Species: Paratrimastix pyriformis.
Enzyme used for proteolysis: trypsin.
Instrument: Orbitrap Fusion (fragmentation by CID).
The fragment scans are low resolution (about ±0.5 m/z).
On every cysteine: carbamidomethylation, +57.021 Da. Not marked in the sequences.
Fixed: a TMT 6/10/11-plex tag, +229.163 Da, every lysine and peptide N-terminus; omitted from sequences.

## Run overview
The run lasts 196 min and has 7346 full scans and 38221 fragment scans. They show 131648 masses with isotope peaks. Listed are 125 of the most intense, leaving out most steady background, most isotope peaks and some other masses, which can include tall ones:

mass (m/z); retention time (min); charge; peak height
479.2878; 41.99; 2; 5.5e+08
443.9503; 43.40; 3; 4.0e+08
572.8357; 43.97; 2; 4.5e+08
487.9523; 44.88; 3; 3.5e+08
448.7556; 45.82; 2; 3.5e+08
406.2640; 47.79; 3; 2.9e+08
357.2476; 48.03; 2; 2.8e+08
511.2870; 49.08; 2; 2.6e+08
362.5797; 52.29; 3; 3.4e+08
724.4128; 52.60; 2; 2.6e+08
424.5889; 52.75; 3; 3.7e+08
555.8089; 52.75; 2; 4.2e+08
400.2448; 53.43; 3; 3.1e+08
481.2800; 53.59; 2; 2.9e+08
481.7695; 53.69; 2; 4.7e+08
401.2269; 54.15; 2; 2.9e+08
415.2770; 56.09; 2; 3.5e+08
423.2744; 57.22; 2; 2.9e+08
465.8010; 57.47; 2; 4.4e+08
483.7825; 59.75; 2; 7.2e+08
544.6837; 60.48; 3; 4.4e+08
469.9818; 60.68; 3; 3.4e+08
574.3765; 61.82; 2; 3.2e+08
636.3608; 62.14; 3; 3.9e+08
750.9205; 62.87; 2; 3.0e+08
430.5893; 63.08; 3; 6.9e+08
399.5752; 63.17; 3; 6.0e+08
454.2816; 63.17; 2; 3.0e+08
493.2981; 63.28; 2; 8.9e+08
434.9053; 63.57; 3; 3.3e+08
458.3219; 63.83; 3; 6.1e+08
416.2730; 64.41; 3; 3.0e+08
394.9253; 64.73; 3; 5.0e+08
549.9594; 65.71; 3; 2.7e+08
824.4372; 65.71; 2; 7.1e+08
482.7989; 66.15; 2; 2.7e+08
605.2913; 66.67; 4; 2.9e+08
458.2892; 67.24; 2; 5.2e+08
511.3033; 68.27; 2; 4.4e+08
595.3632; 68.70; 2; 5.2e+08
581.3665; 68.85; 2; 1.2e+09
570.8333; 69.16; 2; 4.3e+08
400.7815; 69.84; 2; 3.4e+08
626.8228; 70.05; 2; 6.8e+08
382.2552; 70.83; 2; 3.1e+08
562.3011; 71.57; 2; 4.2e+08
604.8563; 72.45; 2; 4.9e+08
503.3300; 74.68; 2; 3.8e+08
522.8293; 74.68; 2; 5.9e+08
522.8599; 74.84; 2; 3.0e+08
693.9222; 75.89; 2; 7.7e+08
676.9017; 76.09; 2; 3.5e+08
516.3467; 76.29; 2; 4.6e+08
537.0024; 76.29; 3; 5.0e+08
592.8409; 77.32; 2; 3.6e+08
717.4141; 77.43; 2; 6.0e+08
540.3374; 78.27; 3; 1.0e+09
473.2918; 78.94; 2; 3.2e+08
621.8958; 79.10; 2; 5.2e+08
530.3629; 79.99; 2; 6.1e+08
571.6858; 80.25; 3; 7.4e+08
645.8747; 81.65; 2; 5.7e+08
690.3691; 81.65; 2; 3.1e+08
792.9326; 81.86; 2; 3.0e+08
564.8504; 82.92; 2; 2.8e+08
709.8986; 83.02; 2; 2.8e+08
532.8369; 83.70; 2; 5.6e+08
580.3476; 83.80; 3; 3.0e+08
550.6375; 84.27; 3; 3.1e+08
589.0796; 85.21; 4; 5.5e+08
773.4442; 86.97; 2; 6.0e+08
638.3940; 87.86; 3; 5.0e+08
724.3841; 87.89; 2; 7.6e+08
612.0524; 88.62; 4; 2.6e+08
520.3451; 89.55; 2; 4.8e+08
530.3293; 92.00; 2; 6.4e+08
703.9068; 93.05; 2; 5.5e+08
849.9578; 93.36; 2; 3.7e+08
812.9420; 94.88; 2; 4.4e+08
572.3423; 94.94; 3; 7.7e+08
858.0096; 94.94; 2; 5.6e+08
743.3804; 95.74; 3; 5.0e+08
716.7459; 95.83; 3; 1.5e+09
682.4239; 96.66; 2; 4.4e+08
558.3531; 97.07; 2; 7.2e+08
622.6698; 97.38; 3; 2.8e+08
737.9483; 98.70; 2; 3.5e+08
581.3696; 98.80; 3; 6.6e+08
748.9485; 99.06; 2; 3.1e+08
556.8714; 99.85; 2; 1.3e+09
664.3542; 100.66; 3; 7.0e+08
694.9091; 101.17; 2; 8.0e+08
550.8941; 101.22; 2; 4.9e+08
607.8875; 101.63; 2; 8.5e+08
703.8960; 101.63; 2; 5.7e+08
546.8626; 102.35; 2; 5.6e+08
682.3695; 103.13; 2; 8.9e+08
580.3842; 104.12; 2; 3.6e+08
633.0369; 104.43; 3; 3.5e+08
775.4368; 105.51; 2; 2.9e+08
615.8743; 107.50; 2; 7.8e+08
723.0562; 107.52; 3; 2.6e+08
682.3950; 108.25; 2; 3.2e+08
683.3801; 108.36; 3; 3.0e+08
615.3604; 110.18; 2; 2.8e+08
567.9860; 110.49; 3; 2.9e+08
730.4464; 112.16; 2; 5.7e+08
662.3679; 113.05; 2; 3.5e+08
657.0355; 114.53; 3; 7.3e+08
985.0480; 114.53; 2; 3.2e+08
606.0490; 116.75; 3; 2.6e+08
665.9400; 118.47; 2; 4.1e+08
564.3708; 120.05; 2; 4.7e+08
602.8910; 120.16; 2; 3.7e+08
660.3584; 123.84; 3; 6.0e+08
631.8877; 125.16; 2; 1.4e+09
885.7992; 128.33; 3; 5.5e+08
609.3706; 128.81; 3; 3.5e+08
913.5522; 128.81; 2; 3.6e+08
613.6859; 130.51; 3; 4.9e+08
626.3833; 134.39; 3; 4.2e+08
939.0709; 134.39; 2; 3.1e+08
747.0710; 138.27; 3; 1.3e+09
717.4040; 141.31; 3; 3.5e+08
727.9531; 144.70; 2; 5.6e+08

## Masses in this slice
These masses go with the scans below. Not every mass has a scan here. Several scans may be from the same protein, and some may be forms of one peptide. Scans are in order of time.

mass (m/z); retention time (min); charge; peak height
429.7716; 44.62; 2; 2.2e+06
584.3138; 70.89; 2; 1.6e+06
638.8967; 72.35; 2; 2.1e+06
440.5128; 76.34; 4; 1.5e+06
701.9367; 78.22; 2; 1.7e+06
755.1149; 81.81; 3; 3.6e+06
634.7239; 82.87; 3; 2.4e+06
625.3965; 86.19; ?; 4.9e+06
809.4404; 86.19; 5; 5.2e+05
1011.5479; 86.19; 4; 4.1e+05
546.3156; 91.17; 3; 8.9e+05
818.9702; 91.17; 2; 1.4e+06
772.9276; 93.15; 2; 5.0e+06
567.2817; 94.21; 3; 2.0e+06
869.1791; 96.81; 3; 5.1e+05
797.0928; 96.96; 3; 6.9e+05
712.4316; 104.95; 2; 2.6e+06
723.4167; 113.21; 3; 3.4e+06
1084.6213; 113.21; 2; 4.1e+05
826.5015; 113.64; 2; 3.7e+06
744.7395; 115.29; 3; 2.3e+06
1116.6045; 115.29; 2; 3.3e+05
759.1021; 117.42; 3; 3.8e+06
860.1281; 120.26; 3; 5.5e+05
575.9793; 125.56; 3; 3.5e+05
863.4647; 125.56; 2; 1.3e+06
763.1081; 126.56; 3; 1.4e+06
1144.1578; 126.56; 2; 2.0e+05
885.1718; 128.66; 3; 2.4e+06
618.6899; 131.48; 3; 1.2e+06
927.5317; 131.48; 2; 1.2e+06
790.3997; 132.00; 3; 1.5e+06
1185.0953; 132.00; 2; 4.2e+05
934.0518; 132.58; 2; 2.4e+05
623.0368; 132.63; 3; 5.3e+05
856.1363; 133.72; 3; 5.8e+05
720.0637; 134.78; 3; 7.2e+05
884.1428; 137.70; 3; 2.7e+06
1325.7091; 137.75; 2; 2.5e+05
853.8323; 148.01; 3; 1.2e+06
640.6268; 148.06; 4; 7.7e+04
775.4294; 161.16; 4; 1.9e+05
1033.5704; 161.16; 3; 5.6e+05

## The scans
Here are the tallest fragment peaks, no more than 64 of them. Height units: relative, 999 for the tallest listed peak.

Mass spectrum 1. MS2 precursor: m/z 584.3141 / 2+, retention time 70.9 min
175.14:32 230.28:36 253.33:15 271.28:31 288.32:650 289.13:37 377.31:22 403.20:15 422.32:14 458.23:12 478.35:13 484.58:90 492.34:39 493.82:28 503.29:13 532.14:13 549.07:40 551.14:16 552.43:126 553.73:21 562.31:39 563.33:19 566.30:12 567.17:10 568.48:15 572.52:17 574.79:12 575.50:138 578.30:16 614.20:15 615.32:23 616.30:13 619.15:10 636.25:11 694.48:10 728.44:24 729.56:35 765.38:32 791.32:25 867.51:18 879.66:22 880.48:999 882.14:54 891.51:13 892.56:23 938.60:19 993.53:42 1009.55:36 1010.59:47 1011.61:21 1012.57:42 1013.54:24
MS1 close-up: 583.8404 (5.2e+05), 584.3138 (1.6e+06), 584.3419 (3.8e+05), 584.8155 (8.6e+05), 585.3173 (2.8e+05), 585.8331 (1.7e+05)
Sequence: FTASEDLR, probability 0.99
Protein: Outer membrane protein (PAPYR_5865, A0ABQ8UGU1)
Assigned peaks: 175.14 [y1], 271.28 [y2-NH3], 288.32 [y2], 377.31 [b1], 575.50 [p-H2O++], 765.38 [b5], 791.32 [y7], 880.48 [b6], 993.53 [b7]

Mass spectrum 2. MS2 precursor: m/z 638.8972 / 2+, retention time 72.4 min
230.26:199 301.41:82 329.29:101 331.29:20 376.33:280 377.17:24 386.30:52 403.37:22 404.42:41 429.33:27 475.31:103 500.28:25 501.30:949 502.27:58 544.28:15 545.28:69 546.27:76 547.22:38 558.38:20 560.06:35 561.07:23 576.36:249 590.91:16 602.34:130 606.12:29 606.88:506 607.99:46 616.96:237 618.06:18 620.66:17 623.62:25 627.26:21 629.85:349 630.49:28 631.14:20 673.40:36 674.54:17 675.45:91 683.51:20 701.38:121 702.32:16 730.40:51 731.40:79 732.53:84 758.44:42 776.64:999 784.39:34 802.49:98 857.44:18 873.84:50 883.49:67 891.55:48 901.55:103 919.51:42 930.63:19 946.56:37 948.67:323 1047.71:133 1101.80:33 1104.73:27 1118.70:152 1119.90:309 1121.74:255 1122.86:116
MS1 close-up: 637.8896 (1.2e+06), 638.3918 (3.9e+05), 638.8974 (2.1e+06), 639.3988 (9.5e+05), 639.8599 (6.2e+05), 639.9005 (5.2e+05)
Sequence: VGDTVTVK, probability 0.99
Protein: Outer membrane protein (PAPYR_5865, A0ABQ8UGU1)
Assigned peaks: 301.41 [a1], 329.29 [b1], 376.33 [y1], 377.17 [y1 M+1], 386.30 [b2], 475.31 [y2], 501.30 [b3], 502.27 [b3 M+1], 558.38 [y3-H2O], 576.36 [y3], 602.34 [b4], 629.85 [p-H2O++], 673.40 [a5], 675.45 [y4], 683.51 [b5-H2O], 701.38 [b5], 702.32 [b5 M+1], 758.44 [y5-H2O], 776.64 [y5], 784.39 [b6-H2O], 802.49 [b6], 883.49 [b7-H2O], 891.55 [y6], 901.55 [b7], 930.63 [y7-H2O], 948.67 [y7]

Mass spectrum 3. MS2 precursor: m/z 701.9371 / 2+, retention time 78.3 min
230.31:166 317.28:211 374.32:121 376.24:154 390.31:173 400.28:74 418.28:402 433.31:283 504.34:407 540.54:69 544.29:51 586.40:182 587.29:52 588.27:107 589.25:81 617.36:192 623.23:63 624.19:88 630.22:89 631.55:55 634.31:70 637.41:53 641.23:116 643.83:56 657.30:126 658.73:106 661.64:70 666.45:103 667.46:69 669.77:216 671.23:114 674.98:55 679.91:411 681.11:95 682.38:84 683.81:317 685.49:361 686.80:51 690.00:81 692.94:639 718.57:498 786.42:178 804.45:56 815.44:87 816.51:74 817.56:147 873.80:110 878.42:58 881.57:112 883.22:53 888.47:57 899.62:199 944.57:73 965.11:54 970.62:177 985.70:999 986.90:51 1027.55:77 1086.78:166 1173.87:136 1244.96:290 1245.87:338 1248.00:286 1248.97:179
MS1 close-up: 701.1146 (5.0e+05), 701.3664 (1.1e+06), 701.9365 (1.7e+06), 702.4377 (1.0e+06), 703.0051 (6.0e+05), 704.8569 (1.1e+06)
Sequence: STPAVTIAGK, probability 0.99
Protein: Outer membrane protein (PAPYR_5865, A0ABQ8UGU1)
Assigned peaks: 317.28 [b1], 376.24 [y1], 390.31 [a2], 400.28 [b2-H2O], 418.28 [b2], 433.31 [y2], 504.34 [y3], 586.40 [b4], 587.29 [b4 M+1], 617.36 [y4], 685.49 [b5], 692.94 [p-H2O++], 718.57 [y5], 786.42 [b6], 817.56 [y6], 881.57 [b7-H2O], 888.47 [y7], 899.62 [b7], 970.62 [b8], 985.70 [y8], 986.90 [y8 M+1], 1027.55 [b9], 1086.78 [y9]

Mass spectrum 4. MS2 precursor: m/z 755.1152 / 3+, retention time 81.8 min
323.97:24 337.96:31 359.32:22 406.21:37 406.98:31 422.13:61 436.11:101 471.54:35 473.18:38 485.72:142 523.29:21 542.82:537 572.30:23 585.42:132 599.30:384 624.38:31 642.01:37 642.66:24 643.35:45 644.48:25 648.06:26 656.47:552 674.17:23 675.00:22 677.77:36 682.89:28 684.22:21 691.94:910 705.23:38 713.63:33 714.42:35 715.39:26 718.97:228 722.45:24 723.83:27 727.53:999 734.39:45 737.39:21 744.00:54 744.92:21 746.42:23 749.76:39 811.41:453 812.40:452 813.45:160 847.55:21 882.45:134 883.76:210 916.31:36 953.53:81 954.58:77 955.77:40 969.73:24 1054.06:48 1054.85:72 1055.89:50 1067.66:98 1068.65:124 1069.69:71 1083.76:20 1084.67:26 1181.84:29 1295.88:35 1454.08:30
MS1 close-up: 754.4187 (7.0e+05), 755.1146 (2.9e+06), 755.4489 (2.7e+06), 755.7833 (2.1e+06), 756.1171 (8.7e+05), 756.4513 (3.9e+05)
Sequence: SKPVVNINAAPAAVSGGPR, probability 0.99
Protein: Outer membrane protein (PAPYR_5865, A0ABQ8UGU1)
Assigned peaks: 406.21 [y9++], 436.11 [b4++], 473.18 [y5], 485.72 [b5++], 542.82 [b6++], 572.30 [y6], 599.30 [b7++], 643.35 [y7], 644.48 [y7 M+1], 648.06 [y14++], 714.42 [y8], 811.41 [y9], 882.45 [y10], 953.53 [y11], 969.73 [b5], 1067.66 [y12], 1083.76 [b6]

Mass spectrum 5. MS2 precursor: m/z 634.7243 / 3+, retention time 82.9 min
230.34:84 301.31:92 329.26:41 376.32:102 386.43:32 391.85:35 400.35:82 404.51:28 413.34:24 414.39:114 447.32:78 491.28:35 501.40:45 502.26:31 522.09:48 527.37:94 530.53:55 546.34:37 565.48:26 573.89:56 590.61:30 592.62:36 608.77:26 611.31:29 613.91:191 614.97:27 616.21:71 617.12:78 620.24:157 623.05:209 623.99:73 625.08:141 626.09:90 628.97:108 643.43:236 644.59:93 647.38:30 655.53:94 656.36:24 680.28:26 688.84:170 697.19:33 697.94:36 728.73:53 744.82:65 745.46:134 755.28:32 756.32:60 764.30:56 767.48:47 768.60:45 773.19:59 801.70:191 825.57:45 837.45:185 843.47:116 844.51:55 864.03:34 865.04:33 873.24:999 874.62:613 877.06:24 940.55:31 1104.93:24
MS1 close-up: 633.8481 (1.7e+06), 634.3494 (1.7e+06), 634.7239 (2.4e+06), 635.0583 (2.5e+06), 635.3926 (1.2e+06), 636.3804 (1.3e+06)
Sequence: ALLQTSPYRPVAK, probability 0.99
Protein: Outer membrane protein (PAPYR_5865, A0ABQ8UGU1)
Assigned peaks: 301.31 [b1], 376.32 [y1], 400.35 [y5++], 414.39 [b2], 447.32 [y2], 527.37 [b3], 530.53 [y7++], 546.34 [y3], 573.89 [y8++], 628.97 [p-H2O+++], 643.43 [y4], 644.59 [y4 M+1], 655.53 [b4], 656.36 [b4 M+1], 688.84 [y10++], 801.70 [y12++], 825.57 [b6-H2O], 843.47 [b6], 844.51 [b6 M+1], 940.55 [b7]

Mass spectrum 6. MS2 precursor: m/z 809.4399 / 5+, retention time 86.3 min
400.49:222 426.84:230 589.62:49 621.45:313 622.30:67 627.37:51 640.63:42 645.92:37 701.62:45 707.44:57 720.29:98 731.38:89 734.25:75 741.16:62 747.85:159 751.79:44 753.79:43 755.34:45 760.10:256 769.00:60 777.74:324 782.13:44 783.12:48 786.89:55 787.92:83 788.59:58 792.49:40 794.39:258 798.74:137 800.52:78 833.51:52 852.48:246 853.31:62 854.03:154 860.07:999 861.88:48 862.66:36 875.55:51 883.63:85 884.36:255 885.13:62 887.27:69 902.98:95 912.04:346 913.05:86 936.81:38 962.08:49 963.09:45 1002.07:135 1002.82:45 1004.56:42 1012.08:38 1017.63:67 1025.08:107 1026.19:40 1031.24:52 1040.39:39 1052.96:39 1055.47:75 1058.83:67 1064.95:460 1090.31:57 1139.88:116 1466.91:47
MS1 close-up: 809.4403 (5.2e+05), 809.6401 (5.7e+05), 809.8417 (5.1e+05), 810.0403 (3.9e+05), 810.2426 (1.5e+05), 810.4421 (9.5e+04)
Sequence: NPEGADAKPTPETPADAVKPSIESTPQQVPQR, probability 0.99
Protein: Outer membrane protein (PAPYR_5865, A0ABQ8UGU1)
Assigned peaks: 400.49 [y3], 426.84 [y7++], 621.45 [b8++], 720.29 [b10++], 755.34 [y6], 760.10 [y19+++ or b11-H2O++], 769.00 [b11++], 833.51 [b12++], 852.48 [y7], 853.31 [y7 M+1], 860.07 [b19+++], 884.36 [b7], 962.08 [y15++], 1002.07 [b23+++], 1064.95 [b25+++], 1139.88 [y28+++ or b27+++], 1466.91 [y13]

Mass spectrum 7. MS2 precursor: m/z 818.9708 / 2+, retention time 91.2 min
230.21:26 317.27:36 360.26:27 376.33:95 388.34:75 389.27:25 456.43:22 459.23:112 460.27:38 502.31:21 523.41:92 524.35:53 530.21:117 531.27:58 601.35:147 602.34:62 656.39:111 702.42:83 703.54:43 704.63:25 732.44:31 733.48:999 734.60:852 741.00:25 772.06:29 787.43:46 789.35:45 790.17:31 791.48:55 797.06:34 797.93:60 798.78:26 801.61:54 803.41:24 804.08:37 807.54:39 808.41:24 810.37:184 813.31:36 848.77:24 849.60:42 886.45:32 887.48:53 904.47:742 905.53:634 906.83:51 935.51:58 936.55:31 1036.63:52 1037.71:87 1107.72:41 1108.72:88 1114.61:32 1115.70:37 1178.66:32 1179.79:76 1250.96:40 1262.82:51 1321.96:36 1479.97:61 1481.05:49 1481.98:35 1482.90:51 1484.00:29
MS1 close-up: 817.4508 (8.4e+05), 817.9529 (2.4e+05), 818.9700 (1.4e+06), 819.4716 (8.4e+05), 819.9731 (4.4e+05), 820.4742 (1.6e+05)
Sequence: SAAAATSDPLFK, probability 0.99
Protein: Outer membrane protein (PAPYR_5865, A0ABQ8UGU1)
Assigned peaks: 317.27 [b1], 360.26 [a2], 376.33 [y1], 388.34 [b2], 389.27 [b2 M+1], 459.23 [b3], 460.27 [b3 M+1], 502.31 [a4], 523.41 [y2], 530.21 [b4], 601.35 [b5], 602.34 [b5 M+1], 702.42 [b6], 703.54 [b6 M+1], 733.48 [y4], 789.35 [b7], 886.45 [b8-H2O], 904.47 [b8], 935.51 [y6], 936.55 [y6 M+1], 1036.63 [y7], 1107.72 [y8], 1114.61 [b10], 1178.66 [y9]

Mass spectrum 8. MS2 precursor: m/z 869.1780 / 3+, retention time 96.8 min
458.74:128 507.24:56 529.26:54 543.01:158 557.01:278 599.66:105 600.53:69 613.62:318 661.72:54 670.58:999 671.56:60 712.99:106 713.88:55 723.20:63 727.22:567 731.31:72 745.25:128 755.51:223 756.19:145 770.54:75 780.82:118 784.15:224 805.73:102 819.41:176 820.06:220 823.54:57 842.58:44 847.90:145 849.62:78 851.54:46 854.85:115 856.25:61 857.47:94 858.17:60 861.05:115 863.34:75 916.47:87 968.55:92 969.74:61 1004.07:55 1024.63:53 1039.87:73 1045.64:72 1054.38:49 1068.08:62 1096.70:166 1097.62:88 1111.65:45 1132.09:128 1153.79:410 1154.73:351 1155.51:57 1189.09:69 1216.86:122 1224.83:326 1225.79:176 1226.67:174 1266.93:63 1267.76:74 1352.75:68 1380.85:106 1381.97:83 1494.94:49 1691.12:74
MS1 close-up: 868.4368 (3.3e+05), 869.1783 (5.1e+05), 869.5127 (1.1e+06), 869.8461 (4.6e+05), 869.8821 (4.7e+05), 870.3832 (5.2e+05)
Sequence: NGASKPVINIGGATPAVTGGPIR, probability 0.99
Protein: Outer membrane protein (PAPYR_5865, A0ABQ8UGU1)
Assigned peaks: 458.74 [b5++], 557.01 [b7++], 613.62 [b8++], 670.58 [b9++], 727.22 [b10++], 755.51 [b11++], 770.54 [y8], 784.15 [b12++], 819.41 [b13++], 849.62 [y9-H2O], 861.05 [b14-H2O++], 863.34 [p-H2O+++], 916.47 [b5], 968.55 [y10], 969.74 [y10 M+1], 1054.38 [b18++], 1068.08 [y20++], 1096.70 [y12], 1097.62 [y12 M+1], 1132.09 [y22++], 1153.79 [y13], 1154.73 [y13 M+1], 1266.93 [y14], 1380.85 [y15], 1381.97 [y15 M+1]

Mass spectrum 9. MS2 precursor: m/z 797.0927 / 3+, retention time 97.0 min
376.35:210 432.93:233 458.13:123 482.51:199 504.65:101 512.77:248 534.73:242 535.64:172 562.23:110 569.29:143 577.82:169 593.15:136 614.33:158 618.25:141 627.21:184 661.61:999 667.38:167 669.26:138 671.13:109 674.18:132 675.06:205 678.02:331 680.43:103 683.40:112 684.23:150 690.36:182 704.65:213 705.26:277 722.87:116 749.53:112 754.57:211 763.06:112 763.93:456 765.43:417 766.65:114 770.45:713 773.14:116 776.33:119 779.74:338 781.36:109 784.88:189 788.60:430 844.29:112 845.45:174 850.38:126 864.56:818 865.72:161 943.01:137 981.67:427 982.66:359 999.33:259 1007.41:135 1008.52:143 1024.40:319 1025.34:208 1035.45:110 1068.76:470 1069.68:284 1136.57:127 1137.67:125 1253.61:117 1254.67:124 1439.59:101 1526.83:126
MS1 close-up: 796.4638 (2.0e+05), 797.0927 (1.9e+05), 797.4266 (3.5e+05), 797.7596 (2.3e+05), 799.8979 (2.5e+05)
Sequence: QPVINTVSPSLCPSSGCK, probability 0.99
Protein: Outer membrane protein (PAPYR_5865, A0ABQ8UGU1)
Assigned peaks: 376.35 [y1], 512.77 [y7++], 593.15 [y3], 627.21 [b10++], 661.61 [y10++], 667.38 [b4], 680.43 [y4], 683.40 [b11++], 705.26 [y11++], 749.53 [y5-H2O], 754.57 [y12++ or b12-H2O++], 781.36 [b5], 864.56 [y6], 865.72 [y6 M+1], 981.67 [b7], 1024.40 [y7], 1025.34 [y7 M+1], 1068.76 [b8], 1069.68 [b8 M+1]

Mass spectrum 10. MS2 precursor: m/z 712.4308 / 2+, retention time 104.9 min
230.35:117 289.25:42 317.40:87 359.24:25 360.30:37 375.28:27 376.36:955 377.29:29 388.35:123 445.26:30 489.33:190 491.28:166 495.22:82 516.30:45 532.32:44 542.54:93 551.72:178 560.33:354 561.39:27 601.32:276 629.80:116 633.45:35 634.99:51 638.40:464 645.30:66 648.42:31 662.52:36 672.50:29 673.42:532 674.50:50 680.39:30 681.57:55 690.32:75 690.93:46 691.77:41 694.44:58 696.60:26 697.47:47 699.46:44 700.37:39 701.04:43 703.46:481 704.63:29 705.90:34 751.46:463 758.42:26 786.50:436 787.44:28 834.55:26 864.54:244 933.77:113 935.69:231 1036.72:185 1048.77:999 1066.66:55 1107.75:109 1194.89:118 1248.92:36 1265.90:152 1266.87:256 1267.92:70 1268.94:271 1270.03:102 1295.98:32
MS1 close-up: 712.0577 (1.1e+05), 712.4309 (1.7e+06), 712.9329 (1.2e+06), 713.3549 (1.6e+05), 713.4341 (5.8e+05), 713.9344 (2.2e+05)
Sequence: SATAIIFDK, probability 0.99
Protein: Outer membrane protein (PAPYR_5865, A0ABQ8UGU1)
Assigned peaks: 289.25 [a1], 317.40 [b1], 359.24 [y1-NH3], 360.30 [a2], 376.36 [y1], 377.29 [y1 M+1], 388.35 [b2], 489.33 [b3], 491.28 [y2], 532.32 [a4], 560.33 [b4], 561.39 [b4 M+1], 638.40 [y3], 673.42 [b5], 674.50 [b5 M+1], 703.46 [p-H2O++], 751.46 [y4], 786.50 [b6], 787.44 [b6 M+1], 864.54 [y5], 933.77 [b7], 935.69 [y6], 1036.72 [y7], 1048.77 [b8], 1107.75 [y8]

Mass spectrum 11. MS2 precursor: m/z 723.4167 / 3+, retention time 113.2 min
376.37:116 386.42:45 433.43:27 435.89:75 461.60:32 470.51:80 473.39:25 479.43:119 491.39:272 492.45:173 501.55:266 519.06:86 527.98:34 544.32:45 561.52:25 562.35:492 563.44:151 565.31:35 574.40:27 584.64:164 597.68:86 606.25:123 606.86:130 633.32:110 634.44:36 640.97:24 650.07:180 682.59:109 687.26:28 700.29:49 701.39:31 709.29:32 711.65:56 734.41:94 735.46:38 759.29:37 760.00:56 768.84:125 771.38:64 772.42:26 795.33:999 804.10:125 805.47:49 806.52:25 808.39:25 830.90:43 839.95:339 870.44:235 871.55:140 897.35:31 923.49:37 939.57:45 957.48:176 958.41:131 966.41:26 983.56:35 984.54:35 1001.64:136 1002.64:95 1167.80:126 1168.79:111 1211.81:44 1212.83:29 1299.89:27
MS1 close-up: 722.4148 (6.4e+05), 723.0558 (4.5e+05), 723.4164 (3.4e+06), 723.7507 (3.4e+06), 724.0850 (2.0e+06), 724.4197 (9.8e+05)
Sequence: DLAGNAVSPLPVATAADK, probability 0.99
Protein: Outer membrane protein (PAPYR_5865, A0ABQ8UGU1)
Assigned peaks: 376.37 [y1], 473.39 [y2-H2O], 479.43 [b8++], 491.39 [y2], 501.55 [y8++ or a3], 519.06 [b9-H2O++], 527.98 [b9++], 544.32 [y3-H2O], 562.35 [y3], 563.44 [y3 M+1], 584.64 [b10++], 606.86 [y10++], 633.32 [y4], 634.44 [y4 M+1], 650.07 [y11++], 682.59 [b12++], 700.29 [b5], 734.41 [y5], 735.46 [y5 M+1], 768.84 [b14++], 771.38 [b6], 772.42 [b6 M+1], 795.33 [b15-H2O++], 804.10 [b15++], 805.47 [y6], 806.52 [y6 M+1], 839.95 [b16++], 870.44 [b7], 871.55 [b7 M+1], 939.57 [b8-H2O], 957.48 [b8], 958.41 [b8 M+1], 983.56 [y8-H2O], 984.54 [y8-NH3], 1001.64 [y8], 1002.64 [y8 M+1], 1167.80 [b10], 1168.79 [b10 M+1], 1211.81 [y10], 1212.83 [y10 M+1]

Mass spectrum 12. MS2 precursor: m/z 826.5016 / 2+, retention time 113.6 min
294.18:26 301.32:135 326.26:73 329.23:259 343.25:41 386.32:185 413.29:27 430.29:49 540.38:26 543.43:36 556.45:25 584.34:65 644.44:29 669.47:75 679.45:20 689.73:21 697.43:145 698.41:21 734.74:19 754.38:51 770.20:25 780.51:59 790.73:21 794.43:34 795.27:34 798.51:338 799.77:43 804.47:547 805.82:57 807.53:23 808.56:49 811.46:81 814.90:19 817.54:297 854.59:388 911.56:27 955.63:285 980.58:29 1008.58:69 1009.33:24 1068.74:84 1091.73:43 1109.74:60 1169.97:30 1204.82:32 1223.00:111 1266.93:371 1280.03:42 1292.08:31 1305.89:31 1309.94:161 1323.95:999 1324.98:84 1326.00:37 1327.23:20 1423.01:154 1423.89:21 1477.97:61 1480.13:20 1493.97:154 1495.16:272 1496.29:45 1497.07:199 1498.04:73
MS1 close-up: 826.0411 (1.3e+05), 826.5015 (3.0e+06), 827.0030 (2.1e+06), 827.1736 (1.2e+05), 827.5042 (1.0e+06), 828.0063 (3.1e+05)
Sequence: VGPTLTPITLSPAR, probability 0.99
Protein: Outer membrane protein (PAPYR_5865, A0ABQ8UGU1)
Assigned peaks: 301.32 [a1], 326.26 [y3-NH3], 329.23 [b1], 343.25 [y3], 386.32 [b2], 413.29 [y4-NH3], 430.29 [y4], 543.43 [y5], 556.45 [a4], 584.34 [b4], 644.44 [y6], 669.47 [a5], 679.45 [b5-H2O], 697.43 [b5], 698.41 [b5 M+1], 780.51 [b6-H2O], 798.51 [b6], 817.54 [p-H2O++], 854.59 [y8], 955.63 [y9], 1008.58 [b8], 1068.74 [y10], 1091.73 [b9-H2O], 1109.74 [b9], 1204.82 [b10-H2O], 1223.00 [b10], 1266.93 [y12], 1305.89 [y13-H2O], 1309.94 [b11], 1323.95 [y13], 1324.98 [y13 M+1], 1477.97 [b13]

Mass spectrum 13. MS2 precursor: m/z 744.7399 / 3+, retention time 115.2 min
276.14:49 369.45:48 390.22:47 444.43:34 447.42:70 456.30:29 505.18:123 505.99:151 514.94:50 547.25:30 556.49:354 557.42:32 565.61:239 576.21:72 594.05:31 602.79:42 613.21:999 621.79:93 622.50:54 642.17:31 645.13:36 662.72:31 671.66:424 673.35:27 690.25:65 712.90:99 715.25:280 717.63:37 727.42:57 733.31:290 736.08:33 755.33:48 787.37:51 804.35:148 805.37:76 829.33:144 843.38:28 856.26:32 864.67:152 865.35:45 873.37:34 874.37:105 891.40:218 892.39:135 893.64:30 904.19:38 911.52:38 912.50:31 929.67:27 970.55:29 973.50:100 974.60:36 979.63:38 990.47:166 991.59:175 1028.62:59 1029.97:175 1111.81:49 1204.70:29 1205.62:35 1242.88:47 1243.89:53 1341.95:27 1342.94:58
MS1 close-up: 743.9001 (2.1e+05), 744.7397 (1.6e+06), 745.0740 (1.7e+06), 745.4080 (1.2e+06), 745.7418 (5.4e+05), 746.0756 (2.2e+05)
Sequence: TLPTLSSVTIVSNNADNTR, probability 0.99
Protein: Outer membrane protein (PAPYR_5865, A0ABQ8UGU1)
Assigned peaks: 276.14 [y2], 390.22 [y3], 444.43 [b2], 505.18 [y4], 556.49 [b9-H2O++], 565.61 [b9++], 576.21 [y5], 602.79 [y11++], 613.21 [b10-H2O++], 621.79 [b10++], 671.66 [b11++], 673.35 [y6-NH3], 690.25 [y6], 715.25 [b12++], 755.33 [b5], 804.35 [y7], 805.37 [y7 M+1], 829.33 [b14++], 864.67 [b15++], 873.37 [y8-H2O], 874.37 [y8-NH3], 891.40 [y8], 892.39 [y8 M+1], 911.52 [b7-H2O], 929.67 [b7], 973.50 [y9-NH3], 974.60 [y9-NH3 M+1], 990.47 [y9], 1028.62 [b8], 1029.97 [b18++], 1204.70 [y11], 1242.88 [b10], 1341.95 [b11]

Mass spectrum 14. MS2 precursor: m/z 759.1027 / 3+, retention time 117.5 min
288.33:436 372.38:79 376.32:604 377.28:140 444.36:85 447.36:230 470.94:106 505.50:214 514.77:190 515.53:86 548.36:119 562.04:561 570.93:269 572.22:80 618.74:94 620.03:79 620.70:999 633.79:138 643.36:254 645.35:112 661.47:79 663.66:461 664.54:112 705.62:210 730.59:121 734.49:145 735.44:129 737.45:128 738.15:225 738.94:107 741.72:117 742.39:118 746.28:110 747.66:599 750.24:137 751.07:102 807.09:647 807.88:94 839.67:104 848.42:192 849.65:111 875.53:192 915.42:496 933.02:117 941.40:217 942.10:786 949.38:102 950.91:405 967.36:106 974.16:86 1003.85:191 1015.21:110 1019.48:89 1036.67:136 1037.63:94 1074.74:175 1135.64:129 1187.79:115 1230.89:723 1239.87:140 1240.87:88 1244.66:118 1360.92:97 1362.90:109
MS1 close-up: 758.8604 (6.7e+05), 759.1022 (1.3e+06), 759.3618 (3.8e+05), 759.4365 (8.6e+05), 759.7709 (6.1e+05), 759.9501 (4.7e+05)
Sequence: AAPTLSGLSLVSTNADTAK, probability 0.99
Protein: Outer membrane protein (PAPYR_5865, A0ABQ8UGU1)
Assigned peaks: 372.38 [b2], 376.32 [y1], 377.28 [y1 M+1], 447.36 [y2], 505.50 [b9-H2O++], 548.36 [y3], 562.04 [b10-H2O++], 570.93 [b10++], 620.70 [b11++], 663.66 [b12++ or y4], 705.62 [b13-H2O++], 734.49 [y5], 807.09 [b15++], 848.42 [y6], 915.42 [b17++], 950.91 [b18++], 1036.67 [y8], 1037.63 [y8 M+1], 1135.64 [y9], 1239.87 [b11], 1240.87 [b11 M+1]

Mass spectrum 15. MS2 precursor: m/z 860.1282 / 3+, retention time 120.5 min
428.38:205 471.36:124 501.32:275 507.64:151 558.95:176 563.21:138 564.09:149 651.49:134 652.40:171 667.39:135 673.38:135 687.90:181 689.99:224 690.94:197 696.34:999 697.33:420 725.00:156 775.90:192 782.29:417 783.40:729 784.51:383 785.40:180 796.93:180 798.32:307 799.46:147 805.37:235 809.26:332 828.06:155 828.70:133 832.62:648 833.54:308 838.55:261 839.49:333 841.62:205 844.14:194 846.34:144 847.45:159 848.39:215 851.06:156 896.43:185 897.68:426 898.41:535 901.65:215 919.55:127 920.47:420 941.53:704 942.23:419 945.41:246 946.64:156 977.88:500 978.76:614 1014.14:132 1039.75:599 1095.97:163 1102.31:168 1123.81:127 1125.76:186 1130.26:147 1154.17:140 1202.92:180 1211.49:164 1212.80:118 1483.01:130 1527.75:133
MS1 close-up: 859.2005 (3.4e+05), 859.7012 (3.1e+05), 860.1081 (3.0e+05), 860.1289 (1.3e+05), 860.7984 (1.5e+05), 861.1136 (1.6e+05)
Sequence: VGDTVTVSFTSSEALLAGADRPR, probability 0.65
Protein: Outer membrane protein (PAPYR_5865, A0ABQ8UGU1), if the peptide is right
Assigned peaks: 428.38 [y3], 501.32 [b3], 838.55 [y8-NH3], 839.49 [y16++], 901.65 [b7], 1039.75 [y10 or y20++], 1125.76 [y22++], 1154.17 [b21++], 1202.92 [b22++]

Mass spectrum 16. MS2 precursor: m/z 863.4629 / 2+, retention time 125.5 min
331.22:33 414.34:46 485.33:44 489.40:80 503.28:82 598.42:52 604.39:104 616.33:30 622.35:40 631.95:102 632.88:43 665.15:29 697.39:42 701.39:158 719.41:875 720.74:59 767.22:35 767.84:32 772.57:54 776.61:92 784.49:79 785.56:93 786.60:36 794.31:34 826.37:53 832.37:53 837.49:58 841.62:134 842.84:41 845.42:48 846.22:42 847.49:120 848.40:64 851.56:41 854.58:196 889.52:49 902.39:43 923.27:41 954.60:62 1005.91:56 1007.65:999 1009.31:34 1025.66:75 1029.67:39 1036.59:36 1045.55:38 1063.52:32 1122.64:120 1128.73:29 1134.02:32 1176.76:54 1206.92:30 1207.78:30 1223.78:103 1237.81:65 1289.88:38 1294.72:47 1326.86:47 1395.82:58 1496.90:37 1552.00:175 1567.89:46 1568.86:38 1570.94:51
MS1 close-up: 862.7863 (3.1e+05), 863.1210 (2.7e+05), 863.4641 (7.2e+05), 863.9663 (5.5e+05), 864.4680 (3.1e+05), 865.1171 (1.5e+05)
Sequence: TTATN(deam)GISSILFDR, probability 0.99
Protein: Outer membrane protein (PAPYR_5865, A0ABQ8UGU1)
Assigned peaks: 331.22 [b1], 414.34 [b2-H2O], 485.33 [b3-H2O], 503.28 [b3], 604.39 [b4], 701.39 [b5-H2O], 719.41 [b5], 776.61 [b6], 837.49 [y7], 854.58 [p-H2O++], 889.52 [b7], 1007.65 [y9], 1045.55 [b9-H2O], 1063.52 [b9], 1122.64 [y10], 1176.76 [b10], 1223.78 [y11], 1289.88 [b11], 1294.72 [y12], 1395.82 [y13], 1552.00 [b13]

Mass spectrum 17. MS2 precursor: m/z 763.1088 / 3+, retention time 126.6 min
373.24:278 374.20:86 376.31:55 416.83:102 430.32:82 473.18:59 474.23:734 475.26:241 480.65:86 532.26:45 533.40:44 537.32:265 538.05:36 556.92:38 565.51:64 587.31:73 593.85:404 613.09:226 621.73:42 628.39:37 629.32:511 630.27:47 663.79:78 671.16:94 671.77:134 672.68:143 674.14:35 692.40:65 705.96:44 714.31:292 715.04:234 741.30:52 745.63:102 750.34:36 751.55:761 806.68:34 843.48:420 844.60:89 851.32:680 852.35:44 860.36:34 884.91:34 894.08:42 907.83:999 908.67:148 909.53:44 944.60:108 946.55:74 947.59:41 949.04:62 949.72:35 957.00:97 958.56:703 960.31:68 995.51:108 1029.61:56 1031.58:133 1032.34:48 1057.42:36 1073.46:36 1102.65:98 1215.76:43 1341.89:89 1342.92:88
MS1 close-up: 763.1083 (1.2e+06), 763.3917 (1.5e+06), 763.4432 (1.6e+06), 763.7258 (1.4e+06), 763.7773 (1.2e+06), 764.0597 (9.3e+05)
Sequence: TVPTLTSVTLVSSNAITPTR, probability 0.90
Protein: Outer membrane protein (PAPYR_5865, A0ABQ8UGU1)
Assigned peaks: 373.24 [y3], 374.20 [y3 M+1], 430.32 [b2], 474.23 [y4], 475.26 [y4 M+1], 587.31 [y5], 613.09 [b10-H2O++], 628.39 [b4], 705.96 [b12-H2O++], 741.30 [b5], 851.32 [b15++], 907.83 [b16++], 946.55 [y9], 947.59 [y9 M+1], 949.04 [b17-H2O++], 1341.89 [b11], 1342.92 [b11 M+1]

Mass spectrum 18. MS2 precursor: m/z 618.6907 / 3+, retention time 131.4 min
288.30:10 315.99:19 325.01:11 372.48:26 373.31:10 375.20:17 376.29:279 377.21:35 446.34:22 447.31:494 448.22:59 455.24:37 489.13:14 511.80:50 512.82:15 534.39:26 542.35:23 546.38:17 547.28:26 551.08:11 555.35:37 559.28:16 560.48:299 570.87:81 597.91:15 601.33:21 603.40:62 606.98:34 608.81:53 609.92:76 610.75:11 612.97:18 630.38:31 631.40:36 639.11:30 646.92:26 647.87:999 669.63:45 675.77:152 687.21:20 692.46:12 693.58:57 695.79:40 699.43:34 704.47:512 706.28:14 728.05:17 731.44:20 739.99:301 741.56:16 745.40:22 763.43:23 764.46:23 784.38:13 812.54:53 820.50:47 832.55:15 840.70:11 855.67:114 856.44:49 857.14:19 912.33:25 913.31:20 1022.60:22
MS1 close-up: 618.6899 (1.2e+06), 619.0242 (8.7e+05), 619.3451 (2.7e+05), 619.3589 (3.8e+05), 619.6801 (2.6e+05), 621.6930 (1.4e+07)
Sequence: FFSSNPLSNALAK, probability 0.99
Protein: Outer membrane protein (PAPYR_5865, A0ABQ8UGU1)
Assigned peaks: 376.29 [y1], 447.31 [y2], 448.22 [y2 M+1], 455.24 [b6++], 511.80 [b7++], 542.35 [y3-H2O], 555.35 [b8++], 560.48 [y3], 631.40 [y4], 647.87 [b10++], 704.47 [b11++], 745.40 [y5], 812.54 [b5], 832.55 [y6], 1022.60 [b7]

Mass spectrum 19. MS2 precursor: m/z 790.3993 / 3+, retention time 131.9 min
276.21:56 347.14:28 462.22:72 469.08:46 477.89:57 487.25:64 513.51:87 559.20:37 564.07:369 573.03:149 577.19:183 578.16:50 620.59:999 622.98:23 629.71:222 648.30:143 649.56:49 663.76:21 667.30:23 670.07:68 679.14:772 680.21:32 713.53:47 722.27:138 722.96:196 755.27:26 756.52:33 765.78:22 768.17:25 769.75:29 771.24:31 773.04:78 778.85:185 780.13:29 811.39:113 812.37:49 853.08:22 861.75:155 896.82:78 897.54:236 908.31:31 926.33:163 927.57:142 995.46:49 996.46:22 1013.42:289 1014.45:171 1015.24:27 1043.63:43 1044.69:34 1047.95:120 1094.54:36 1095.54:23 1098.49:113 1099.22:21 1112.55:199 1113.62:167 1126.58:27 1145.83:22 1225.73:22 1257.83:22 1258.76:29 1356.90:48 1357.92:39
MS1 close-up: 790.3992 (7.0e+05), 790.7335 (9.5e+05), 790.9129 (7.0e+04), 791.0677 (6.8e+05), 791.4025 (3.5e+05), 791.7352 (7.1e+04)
Sequence: WAPTVSTATLVSDYADDATR, probability 0.99
Protein: Outer membrane protein (PAPYR_5865, A0ABQ8UGU1)
Assigned peaks: 276.21 [y2], 347.14 [y3], 462.22 [y4], 487.25 [b2], 559.20 [y5-H2O], 573.03 [b9++], 577.19 [y5], 578.16 [y5 M+1], 620.59 [b10-H2O++], 629.71 [b10++], 648.30 [y6], 663.76 [y12++], 667.30 [b4-H2O], 679.14 [b11++], 713.53 [b12-H2O++], 722.27 [b12++], 780.13 [b13++], 811.39 [y7], 812.37 [y7 M+1], 861.75 [b14++], 908.31 [y8-H2O], 926.33 [y8], 995.46 [y9-H2O], 1013.42 [y9], 1014.45 [y9 M+1], 1043.63 [b8], 1044.69 [b8 M+1], 1047.95 [b18++], 1098.49 [b19++], 1112.55 [y10], 1113.62 [y10 M+1], 1126.58 [b9-H2O], 1257.83 [b10], 1356.90 [b11], 1357.92 [b11 M+1]

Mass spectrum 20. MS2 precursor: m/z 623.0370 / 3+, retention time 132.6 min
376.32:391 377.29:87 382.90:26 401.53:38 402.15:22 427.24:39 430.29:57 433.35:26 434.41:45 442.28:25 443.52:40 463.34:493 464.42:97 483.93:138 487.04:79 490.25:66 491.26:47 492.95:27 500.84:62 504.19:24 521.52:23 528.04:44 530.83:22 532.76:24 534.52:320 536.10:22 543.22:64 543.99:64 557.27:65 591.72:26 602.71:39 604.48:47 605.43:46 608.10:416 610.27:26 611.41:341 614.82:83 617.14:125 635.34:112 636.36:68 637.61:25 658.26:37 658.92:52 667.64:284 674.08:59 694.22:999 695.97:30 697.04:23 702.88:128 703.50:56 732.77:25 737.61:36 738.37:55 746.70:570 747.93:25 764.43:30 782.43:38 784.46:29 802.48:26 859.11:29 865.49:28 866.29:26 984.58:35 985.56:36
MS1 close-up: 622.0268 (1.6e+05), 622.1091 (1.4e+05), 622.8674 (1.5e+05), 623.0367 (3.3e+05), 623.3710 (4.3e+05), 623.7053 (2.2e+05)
Sequence: LNDVITVTFTASK, probability 0.99
Protein: Outer membrane protein (PAPYR_5865, A0ABQ8UGU1)
Assigned peaks: 376.32 [y1], 377.29 [y1 M+1], 463.34 [y2], 464.42 [y2 M+1], 483.93 [b7-H2O++], 534.52 [y3], 608.10 [b9-H2O++], 635.34 [y4], 667.64 [b10++], 694.22 [b11-H2O++], 702.88 [b11++], 746.70 [b12++], 782.43 [y5], 784.46 [b5], 984.58 [b7]

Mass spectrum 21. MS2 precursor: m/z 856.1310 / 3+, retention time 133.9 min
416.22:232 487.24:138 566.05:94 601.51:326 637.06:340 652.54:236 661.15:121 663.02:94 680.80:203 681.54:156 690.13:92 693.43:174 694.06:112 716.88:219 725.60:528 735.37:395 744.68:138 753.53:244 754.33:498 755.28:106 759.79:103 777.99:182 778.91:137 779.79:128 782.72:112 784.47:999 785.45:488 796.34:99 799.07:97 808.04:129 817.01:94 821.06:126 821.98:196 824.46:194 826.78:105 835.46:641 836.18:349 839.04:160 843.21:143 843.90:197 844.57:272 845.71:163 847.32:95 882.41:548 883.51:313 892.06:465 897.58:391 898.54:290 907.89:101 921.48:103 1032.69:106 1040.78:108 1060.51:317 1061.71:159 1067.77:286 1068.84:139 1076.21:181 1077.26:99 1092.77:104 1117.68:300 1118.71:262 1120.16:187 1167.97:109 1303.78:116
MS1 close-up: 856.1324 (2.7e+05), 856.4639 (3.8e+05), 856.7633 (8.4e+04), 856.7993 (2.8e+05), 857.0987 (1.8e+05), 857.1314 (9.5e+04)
Sequence: TFTSSEPLQTGAGYLPTVALAGR, probability 0.90
Protein: Outer membrane protein (PAPYR_5865, A0ABQ8UGU1)
Assigned peaks: 416.22 [y4], 487.24 [y5], 690.13 [b11++], 725.60 [b12++], 735.37 [b5-H2O], 754.33 [b13++], 784.47 [y8], 785.45 [y8 M+1], 835.46 [b14++], 843.21 [y17++], 882.41 [b6], 883.51 [b6 M+1], 892.06 [b15++], 897.58 [y9], 898.54 [y9 M+1], 1040.78 [b18++], 1060.51 [y10], 1061.71 [y10 M+1], 1076.21 [b19++], 1117.68 [y11]

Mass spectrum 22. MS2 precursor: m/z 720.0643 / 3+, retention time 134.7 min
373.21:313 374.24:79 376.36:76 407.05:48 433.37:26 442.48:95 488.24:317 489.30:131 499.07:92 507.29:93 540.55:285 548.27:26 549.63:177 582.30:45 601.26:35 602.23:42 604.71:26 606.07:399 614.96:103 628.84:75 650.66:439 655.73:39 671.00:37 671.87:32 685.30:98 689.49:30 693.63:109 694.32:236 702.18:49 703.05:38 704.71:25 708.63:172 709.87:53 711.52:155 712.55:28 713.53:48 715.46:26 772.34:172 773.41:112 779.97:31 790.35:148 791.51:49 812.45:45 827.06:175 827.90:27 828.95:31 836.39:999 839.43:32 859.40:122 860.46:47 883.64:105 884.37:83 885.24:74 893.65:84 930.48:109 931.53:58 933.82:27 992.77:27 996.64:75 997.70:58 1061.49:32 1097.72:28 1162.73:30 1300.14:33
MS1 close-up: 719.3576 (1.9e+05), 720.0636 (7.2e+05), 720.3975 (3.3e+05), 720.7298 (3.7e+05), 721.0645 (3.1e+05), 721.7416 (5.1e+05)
Sequence: TAPTLVAITMASGNLDPTR, probability 0.99
Protein: Outer membrane protein (PAPYR_5865, A0ABQ8UGU1)
Assigned peaks: 373.21 [y3], 442.48 [b7++], 488.24 [y4], 489.30 [y4 M+1], 540.55 [b9-H2O++], 549.63 [b9++], 601.26 [y5], 606.07 [b10-H2O++], 614.96 [b10++], 650.66 [b11++], 694.32 [b12++], 715.46 [y6], 772.34 [y7], 773.41 [y7 M+1], 812.45 [b6], 827.06 [b15-H2O++], 836.39 [b15++], 859.40 [y8], 860.46 [y8 M+1], 883.64 [b7], 893.65 [b16++], 930.48 [y9], 931.53 [y9 M+1], 996.64 [b8], 997.70 [b8 M+1], 1061.49 [y10], 1097.72 [b9]

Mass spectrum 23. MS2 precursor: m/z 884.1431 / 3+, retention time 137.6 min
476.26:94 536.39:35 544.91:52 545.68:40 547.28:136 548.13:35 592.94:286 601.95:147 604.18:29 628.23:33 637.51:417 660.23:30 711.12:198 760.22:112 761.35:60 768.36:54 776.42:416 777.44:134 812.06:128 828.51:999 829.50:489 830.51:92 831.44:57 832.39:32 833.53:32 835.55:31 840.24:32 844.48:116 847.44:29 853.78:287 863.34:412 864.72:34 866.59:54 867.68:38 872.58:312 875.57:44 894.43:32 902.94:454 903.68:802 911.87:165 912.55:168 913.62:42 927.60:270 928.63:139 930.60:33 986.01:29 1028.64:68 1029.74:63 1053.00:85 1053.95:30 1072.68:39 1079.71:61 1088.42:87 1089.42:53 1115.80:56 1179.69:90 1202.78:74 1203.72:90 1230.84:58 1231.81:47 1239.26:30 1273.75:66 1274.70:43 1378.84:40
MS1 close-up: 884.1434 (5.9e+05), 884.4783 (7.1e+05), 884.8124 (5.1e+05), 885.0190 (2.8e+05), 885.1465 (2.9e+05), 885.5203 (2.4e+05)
Sequence: TTATTAPDTIAFDSTVPAIASITR, probability 0.99
Protein: Outer membrane protein (PAPYR_5865, A0ABQ8UGU1)
Assigned peaks: 476.26 [y4], 547.28 [y5], 548.13 [y5 M+1], 601.95 [b10++], 637.51 [b11++], 711.12 [b12++], 768.36 [b13++], 776.42 [b6], 777.44 [b6 M+1], 812.06 [b14++], 828.51 [y8], 829.50 [y8 M+1], 902.94 [b16-H2O++], 911.87 [b16++], 927.60 [y9], 928.63 [y9 M+1], 1028.64 [y10], 1053.00 [b19++], 1088.42 [b20++], 1202.78 [b10], 1273.75 [b11], 1274.70 [b11 M+1]

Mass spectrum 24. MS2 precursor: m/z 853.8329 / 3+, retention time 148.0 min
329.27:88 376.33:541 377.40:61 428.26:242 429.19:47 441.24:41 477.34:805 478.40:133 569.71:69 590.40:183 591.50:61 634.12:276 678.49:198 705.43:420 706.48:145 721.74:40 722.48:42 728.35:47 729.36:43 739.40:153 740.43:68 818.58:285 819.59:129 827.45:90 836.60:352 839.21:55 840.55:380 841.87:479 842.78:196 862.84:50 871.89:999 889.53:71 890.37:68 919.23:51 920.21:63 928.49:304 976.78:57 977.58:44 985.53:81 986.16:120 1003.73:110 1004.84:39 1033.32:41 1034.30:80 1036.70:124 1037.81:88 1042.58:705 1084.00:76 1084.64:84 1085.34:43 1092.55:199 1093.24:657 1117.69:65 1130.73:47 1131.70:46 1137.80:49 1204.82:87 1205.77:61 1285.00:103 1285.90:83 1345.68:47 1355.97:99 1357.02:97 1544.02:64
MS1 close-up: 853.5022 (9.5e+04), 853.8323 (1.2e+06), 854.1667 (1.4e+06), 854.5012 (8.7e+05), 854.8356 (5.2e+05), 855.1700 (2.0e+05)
Sequence: VVPTLTPVTFASNNALDITK, probability 0.99
Protein: Outer membrane protein (PAPYR_5865, A0ABQ8UGU1)
Assigned peaks: 329.27 [b1], 376.33 [y1], 377.40 [y1 M+1], 428.26 [b2], 429.19 [b2 M+1], 477.34 [y2], 478.40 [y2 M+1], 590.40 [y3], 591.50 [y3 M+1], 634.12 [b10-H2O++], 678.49 [b11++], 705.43 [y4], 706.48 [y4 M+1], 739.40 [b5], 740.43 [b5 M+1], 818.58 [y5], 819.59 [y5 M+1], 827.45 [b14-H2O++ or b14-NH3++], 840.55 [b6], 871.89 [b15++], 889.53 [y6], 919.23 [b16-H2O++], 928.49 [b16++], 976.78 [b17-H2O++], 985.53 [b17++ or y7-H2O], 1003.73 [y7], 1004.84 [y7 M+1], 1033.32 [b18-H2O++], 1036.70 [b8], 1037.81 [b8 M+1], 1042.58 [b18++], 1092.55 [b19++], 1117.69 [y8], 1137.80 [b9], 1204.82 [y9], 1205.77 [y9 M+1], 1355.97 [b11], 1357.02 [b11 M+1]

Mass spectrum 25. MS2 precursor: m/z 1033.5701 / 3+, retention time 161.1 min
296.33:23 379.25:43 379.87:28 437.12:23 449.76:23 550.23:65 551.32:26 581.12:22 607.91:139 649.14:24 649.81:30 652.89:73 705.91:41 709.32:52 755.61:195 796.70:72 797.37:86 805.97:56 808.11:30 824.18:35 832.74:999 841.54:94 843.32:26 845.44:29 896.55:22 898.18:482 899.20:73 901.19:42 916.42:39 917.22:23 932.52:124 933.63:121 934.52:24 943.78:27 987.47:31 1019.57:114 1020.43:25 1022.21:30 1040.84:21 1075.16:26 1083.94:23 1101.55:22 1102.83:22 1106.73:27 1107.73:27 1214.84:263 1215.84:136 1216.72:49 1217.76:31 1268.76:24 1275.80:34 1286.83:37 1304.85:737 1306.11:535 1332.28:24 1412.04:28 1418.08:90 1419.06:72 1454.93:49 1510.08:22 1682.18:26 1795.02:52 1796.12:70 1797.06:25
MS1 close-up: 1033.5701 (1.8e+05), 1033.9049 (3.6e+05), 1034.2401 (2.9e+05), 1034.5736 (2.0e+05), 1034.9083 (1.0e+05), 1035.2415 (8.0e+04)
Sequence: DLTGNSVANLPVVTALPTSSPSVVIFDR, probability 0.99
Protein: Outer membrane protein (PAPYR_5865, A0ABQ8UGU1)
Assigned peaks: 437.12 [y3], 550.23 [y4], 551.32 [y4 M+1], 607.91 [b10++], 652.89 [y12++], 755.61 [b13++], 797.37 [b14-H2O++ or b14-NH3++], 805.97 [b14++], 832.74 [b15-H2O++], 841.54 [b15++], 898.18 [b16++], 916.42 [b7], 932.52 [y8], 987.47 [b8], 1019.57 [y9], 1020.43 [y9 M+1], 1040.84 [b19++], 1075.16 [b20-H2O++], 1101.55 [b9], 1106.73 [y10], 1214.84 [b10], 1215.84 [b10 M+1], 1286.83 [y12-H2O], 1304.85 [y12], 1418.08 [y13], 1419.06 [y13 M+1], 1795.02 [b16], 1796.12 [b16 M+1]

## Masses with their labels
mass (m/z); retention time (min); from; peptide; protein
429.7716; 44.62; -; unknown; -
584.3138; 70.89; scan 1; FTASEDLR; Outer membrane protein (A0ABQ8UGU1)
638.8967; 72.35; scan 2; VGDTVTVK; Outer membrane protein (A0ABQ8UGU1)
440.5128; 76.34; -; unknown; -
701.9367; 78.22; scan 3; STPAVTIAGK; Outer membrane protein (A0ABQ8UGU1)
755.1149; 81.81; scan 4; SKPVVNINAAPAAVSGGPR; Outer membrane protein (A0ABQ8UGU1)
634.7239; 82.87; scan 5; ALLQTSPYRPVAK; Outer membrane protein (A0ABQ8UGU1)
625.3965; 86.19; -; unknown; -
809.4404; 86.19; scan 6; NPEGADAKPTPETPADAVKPSIESTPQQVPQR; Outer membrane protein (A0ABQ8UGU1)
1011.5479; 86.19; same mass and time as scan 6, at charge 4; NPEGADAKPTPETPADAVKPSIESTPQQVPQR; Outer membrane protein (A0ABQ8UGU1)
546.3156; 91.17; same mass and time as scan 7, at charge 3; SAAAATSDPLFK; Outer membrane protein (A0ABQ8UGU1)
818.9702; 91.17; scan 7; SAAAATSDPLFK; Outer membrane protein (A0ABQ8UGU1)
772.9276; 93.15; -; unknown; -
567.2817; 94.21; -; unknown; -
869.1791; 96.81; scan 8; NGASKPVINIGGATPAVTGGPIR; Outer membrane protein (A0ABQ8UGU1)
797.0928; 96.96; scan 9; QPVINTVSPSLCPSSGCK; Outer membrane protein (A0ABQ8UGU1)
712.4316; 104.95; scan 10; SATAIIFDK; Outer membrane protein (A0ABQ8UGU1)
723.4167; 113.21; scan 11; DLAGNAVSPLPVATAADK; Outer membrane protein (A0ABQ8UGU1)
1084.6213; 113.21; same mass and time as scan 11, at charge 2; DLAGNAVSPLPVATAADK; Outer membrane protein (A0ABQ8UGU1)
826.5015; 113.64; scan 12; VGPTLTPITLSPAR; Outer membrane protein (A0ABQ8UGU1)
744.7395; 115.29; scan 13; TLPTLSSVTIVSNNADNTR; Outer membrane protein (A0ABQ8UGU1)
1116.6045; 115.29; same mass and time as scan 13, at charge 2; TLPTLSSVTIVSNNADNTR; Outer membrane protein (A0ABQ8UGU1)
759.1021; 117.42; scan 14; AAPTLSGLSLVSTNADTAK; Outer membrane protein (A0ABQ8UGU1)
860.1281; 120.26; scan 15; VGDTVTVSFTSSEALLAGADRPR (uncertain); Outer membrane protein (A0ABQ8UGU1), if the peptide is right
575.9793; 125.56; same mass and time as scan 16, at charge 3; TTATN(deam)GISSILFDR; Outer membrane protein (A0ABQ8UGU1)
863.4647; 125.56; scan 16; TTATN(deam)GISSILFDR; Outer membrane protein (A0ABQ8UGU1)
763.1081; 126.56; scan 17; TVPTLTSVTLVSSNAITPTR; Outer membrane protein (A0ABQ8UGU1)
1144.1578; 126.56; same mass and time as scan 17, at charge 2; TVPTLTSVTLVSSNAITPTR; Outer membrane protein (A0ABQ8UGU1)
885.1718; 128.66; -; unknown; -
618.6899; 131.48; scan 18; FFSSNPLSNALAK; Outer membrane protein (A0ABQ8UGU1)
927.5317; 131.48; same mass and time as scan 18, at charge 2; FFSSNPLSNALAK; Outer membrane protein (A0ABQ8UGU1)
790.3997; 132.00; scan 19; WAPTVSTATLVSDYADDATR; Outer membrane protein (A0ABQ8UGU1)
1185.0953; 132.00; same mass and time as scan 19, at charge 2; WAPTVSTATLVSDYADDATR; Outer membrane protein (A0ABQ8UGU1)
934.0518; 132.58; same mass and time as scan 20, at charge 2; LNDVITVTFTASK; Outer membrane protein (A0ABQ8UGU1)
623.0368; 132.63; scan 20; LNDVITVTFTASK; Outer membrane protein (A0ABQ8UGU1)
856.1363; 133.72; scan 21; TFTSSEPLQTGAGYLPTVALAGR; Outer membrane protein (A0ABQ8UGU1)
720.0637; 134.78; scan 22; TAPTLVAITMASGNLDPTR; Outer membrane protein (A0ABQ8UGU1)
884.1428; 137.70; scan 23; TTATTAPDTIAFDSTVPAIASITR; Outer membrane protein (A0ABQ8UGU1)
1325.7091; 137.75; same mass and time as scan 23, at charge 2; TTATTAPDTIAFDSTVPAIASITR; Outer membrane protein (A0ABQ8UGU1)
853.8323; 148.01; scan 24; VVPTLTPVTFASNNALDITK; Outer membrane protein (A0ABQ8UGU1)
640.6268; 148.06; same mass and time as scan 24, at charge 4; VVPTLTPVTFASNNALDITK; Outer membrane protein (A0ABQ8UGU1)
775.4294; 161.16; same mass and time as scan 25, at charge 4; DLTGNSVANLPVVTALPTSSPSVVIFDR; Outer membrane protein (A0ABQ8UGU1)
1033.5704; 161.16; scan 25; DLTGNSVANLPVVTALPTSSPSVVIFDR; Outer membrane protein (A0ABQ8UGU1)

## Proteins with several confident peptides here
- Scans 1, 2, 3, 4, 5, 6, 7, 8, 9, 10, 11, 12, 13, 14, 16, 17, 18, 19, 20, 21, 22, 23, 24 and 25: 24 peptides of Outer membrane protein (PAPYR_5865, A0ABQ8UGU1). These scans cover residues 1314-1323, 3178-3190, 3255-3268, 3496-3503, 3563-3599, 3953-3975, 4025-4043, 4391-4409, 5330-5347, 5994-6021, 6467-6485, 7057-7064, 7208-7219, 7477-7490, 8750-8762, 8968-8990, 9482-9500, 10288-10307, 10837-10856, 11496-11515, 12034-12042, 13773-13790 and 14188-14219 of its 14486 residues. Scan 15 may belong here too.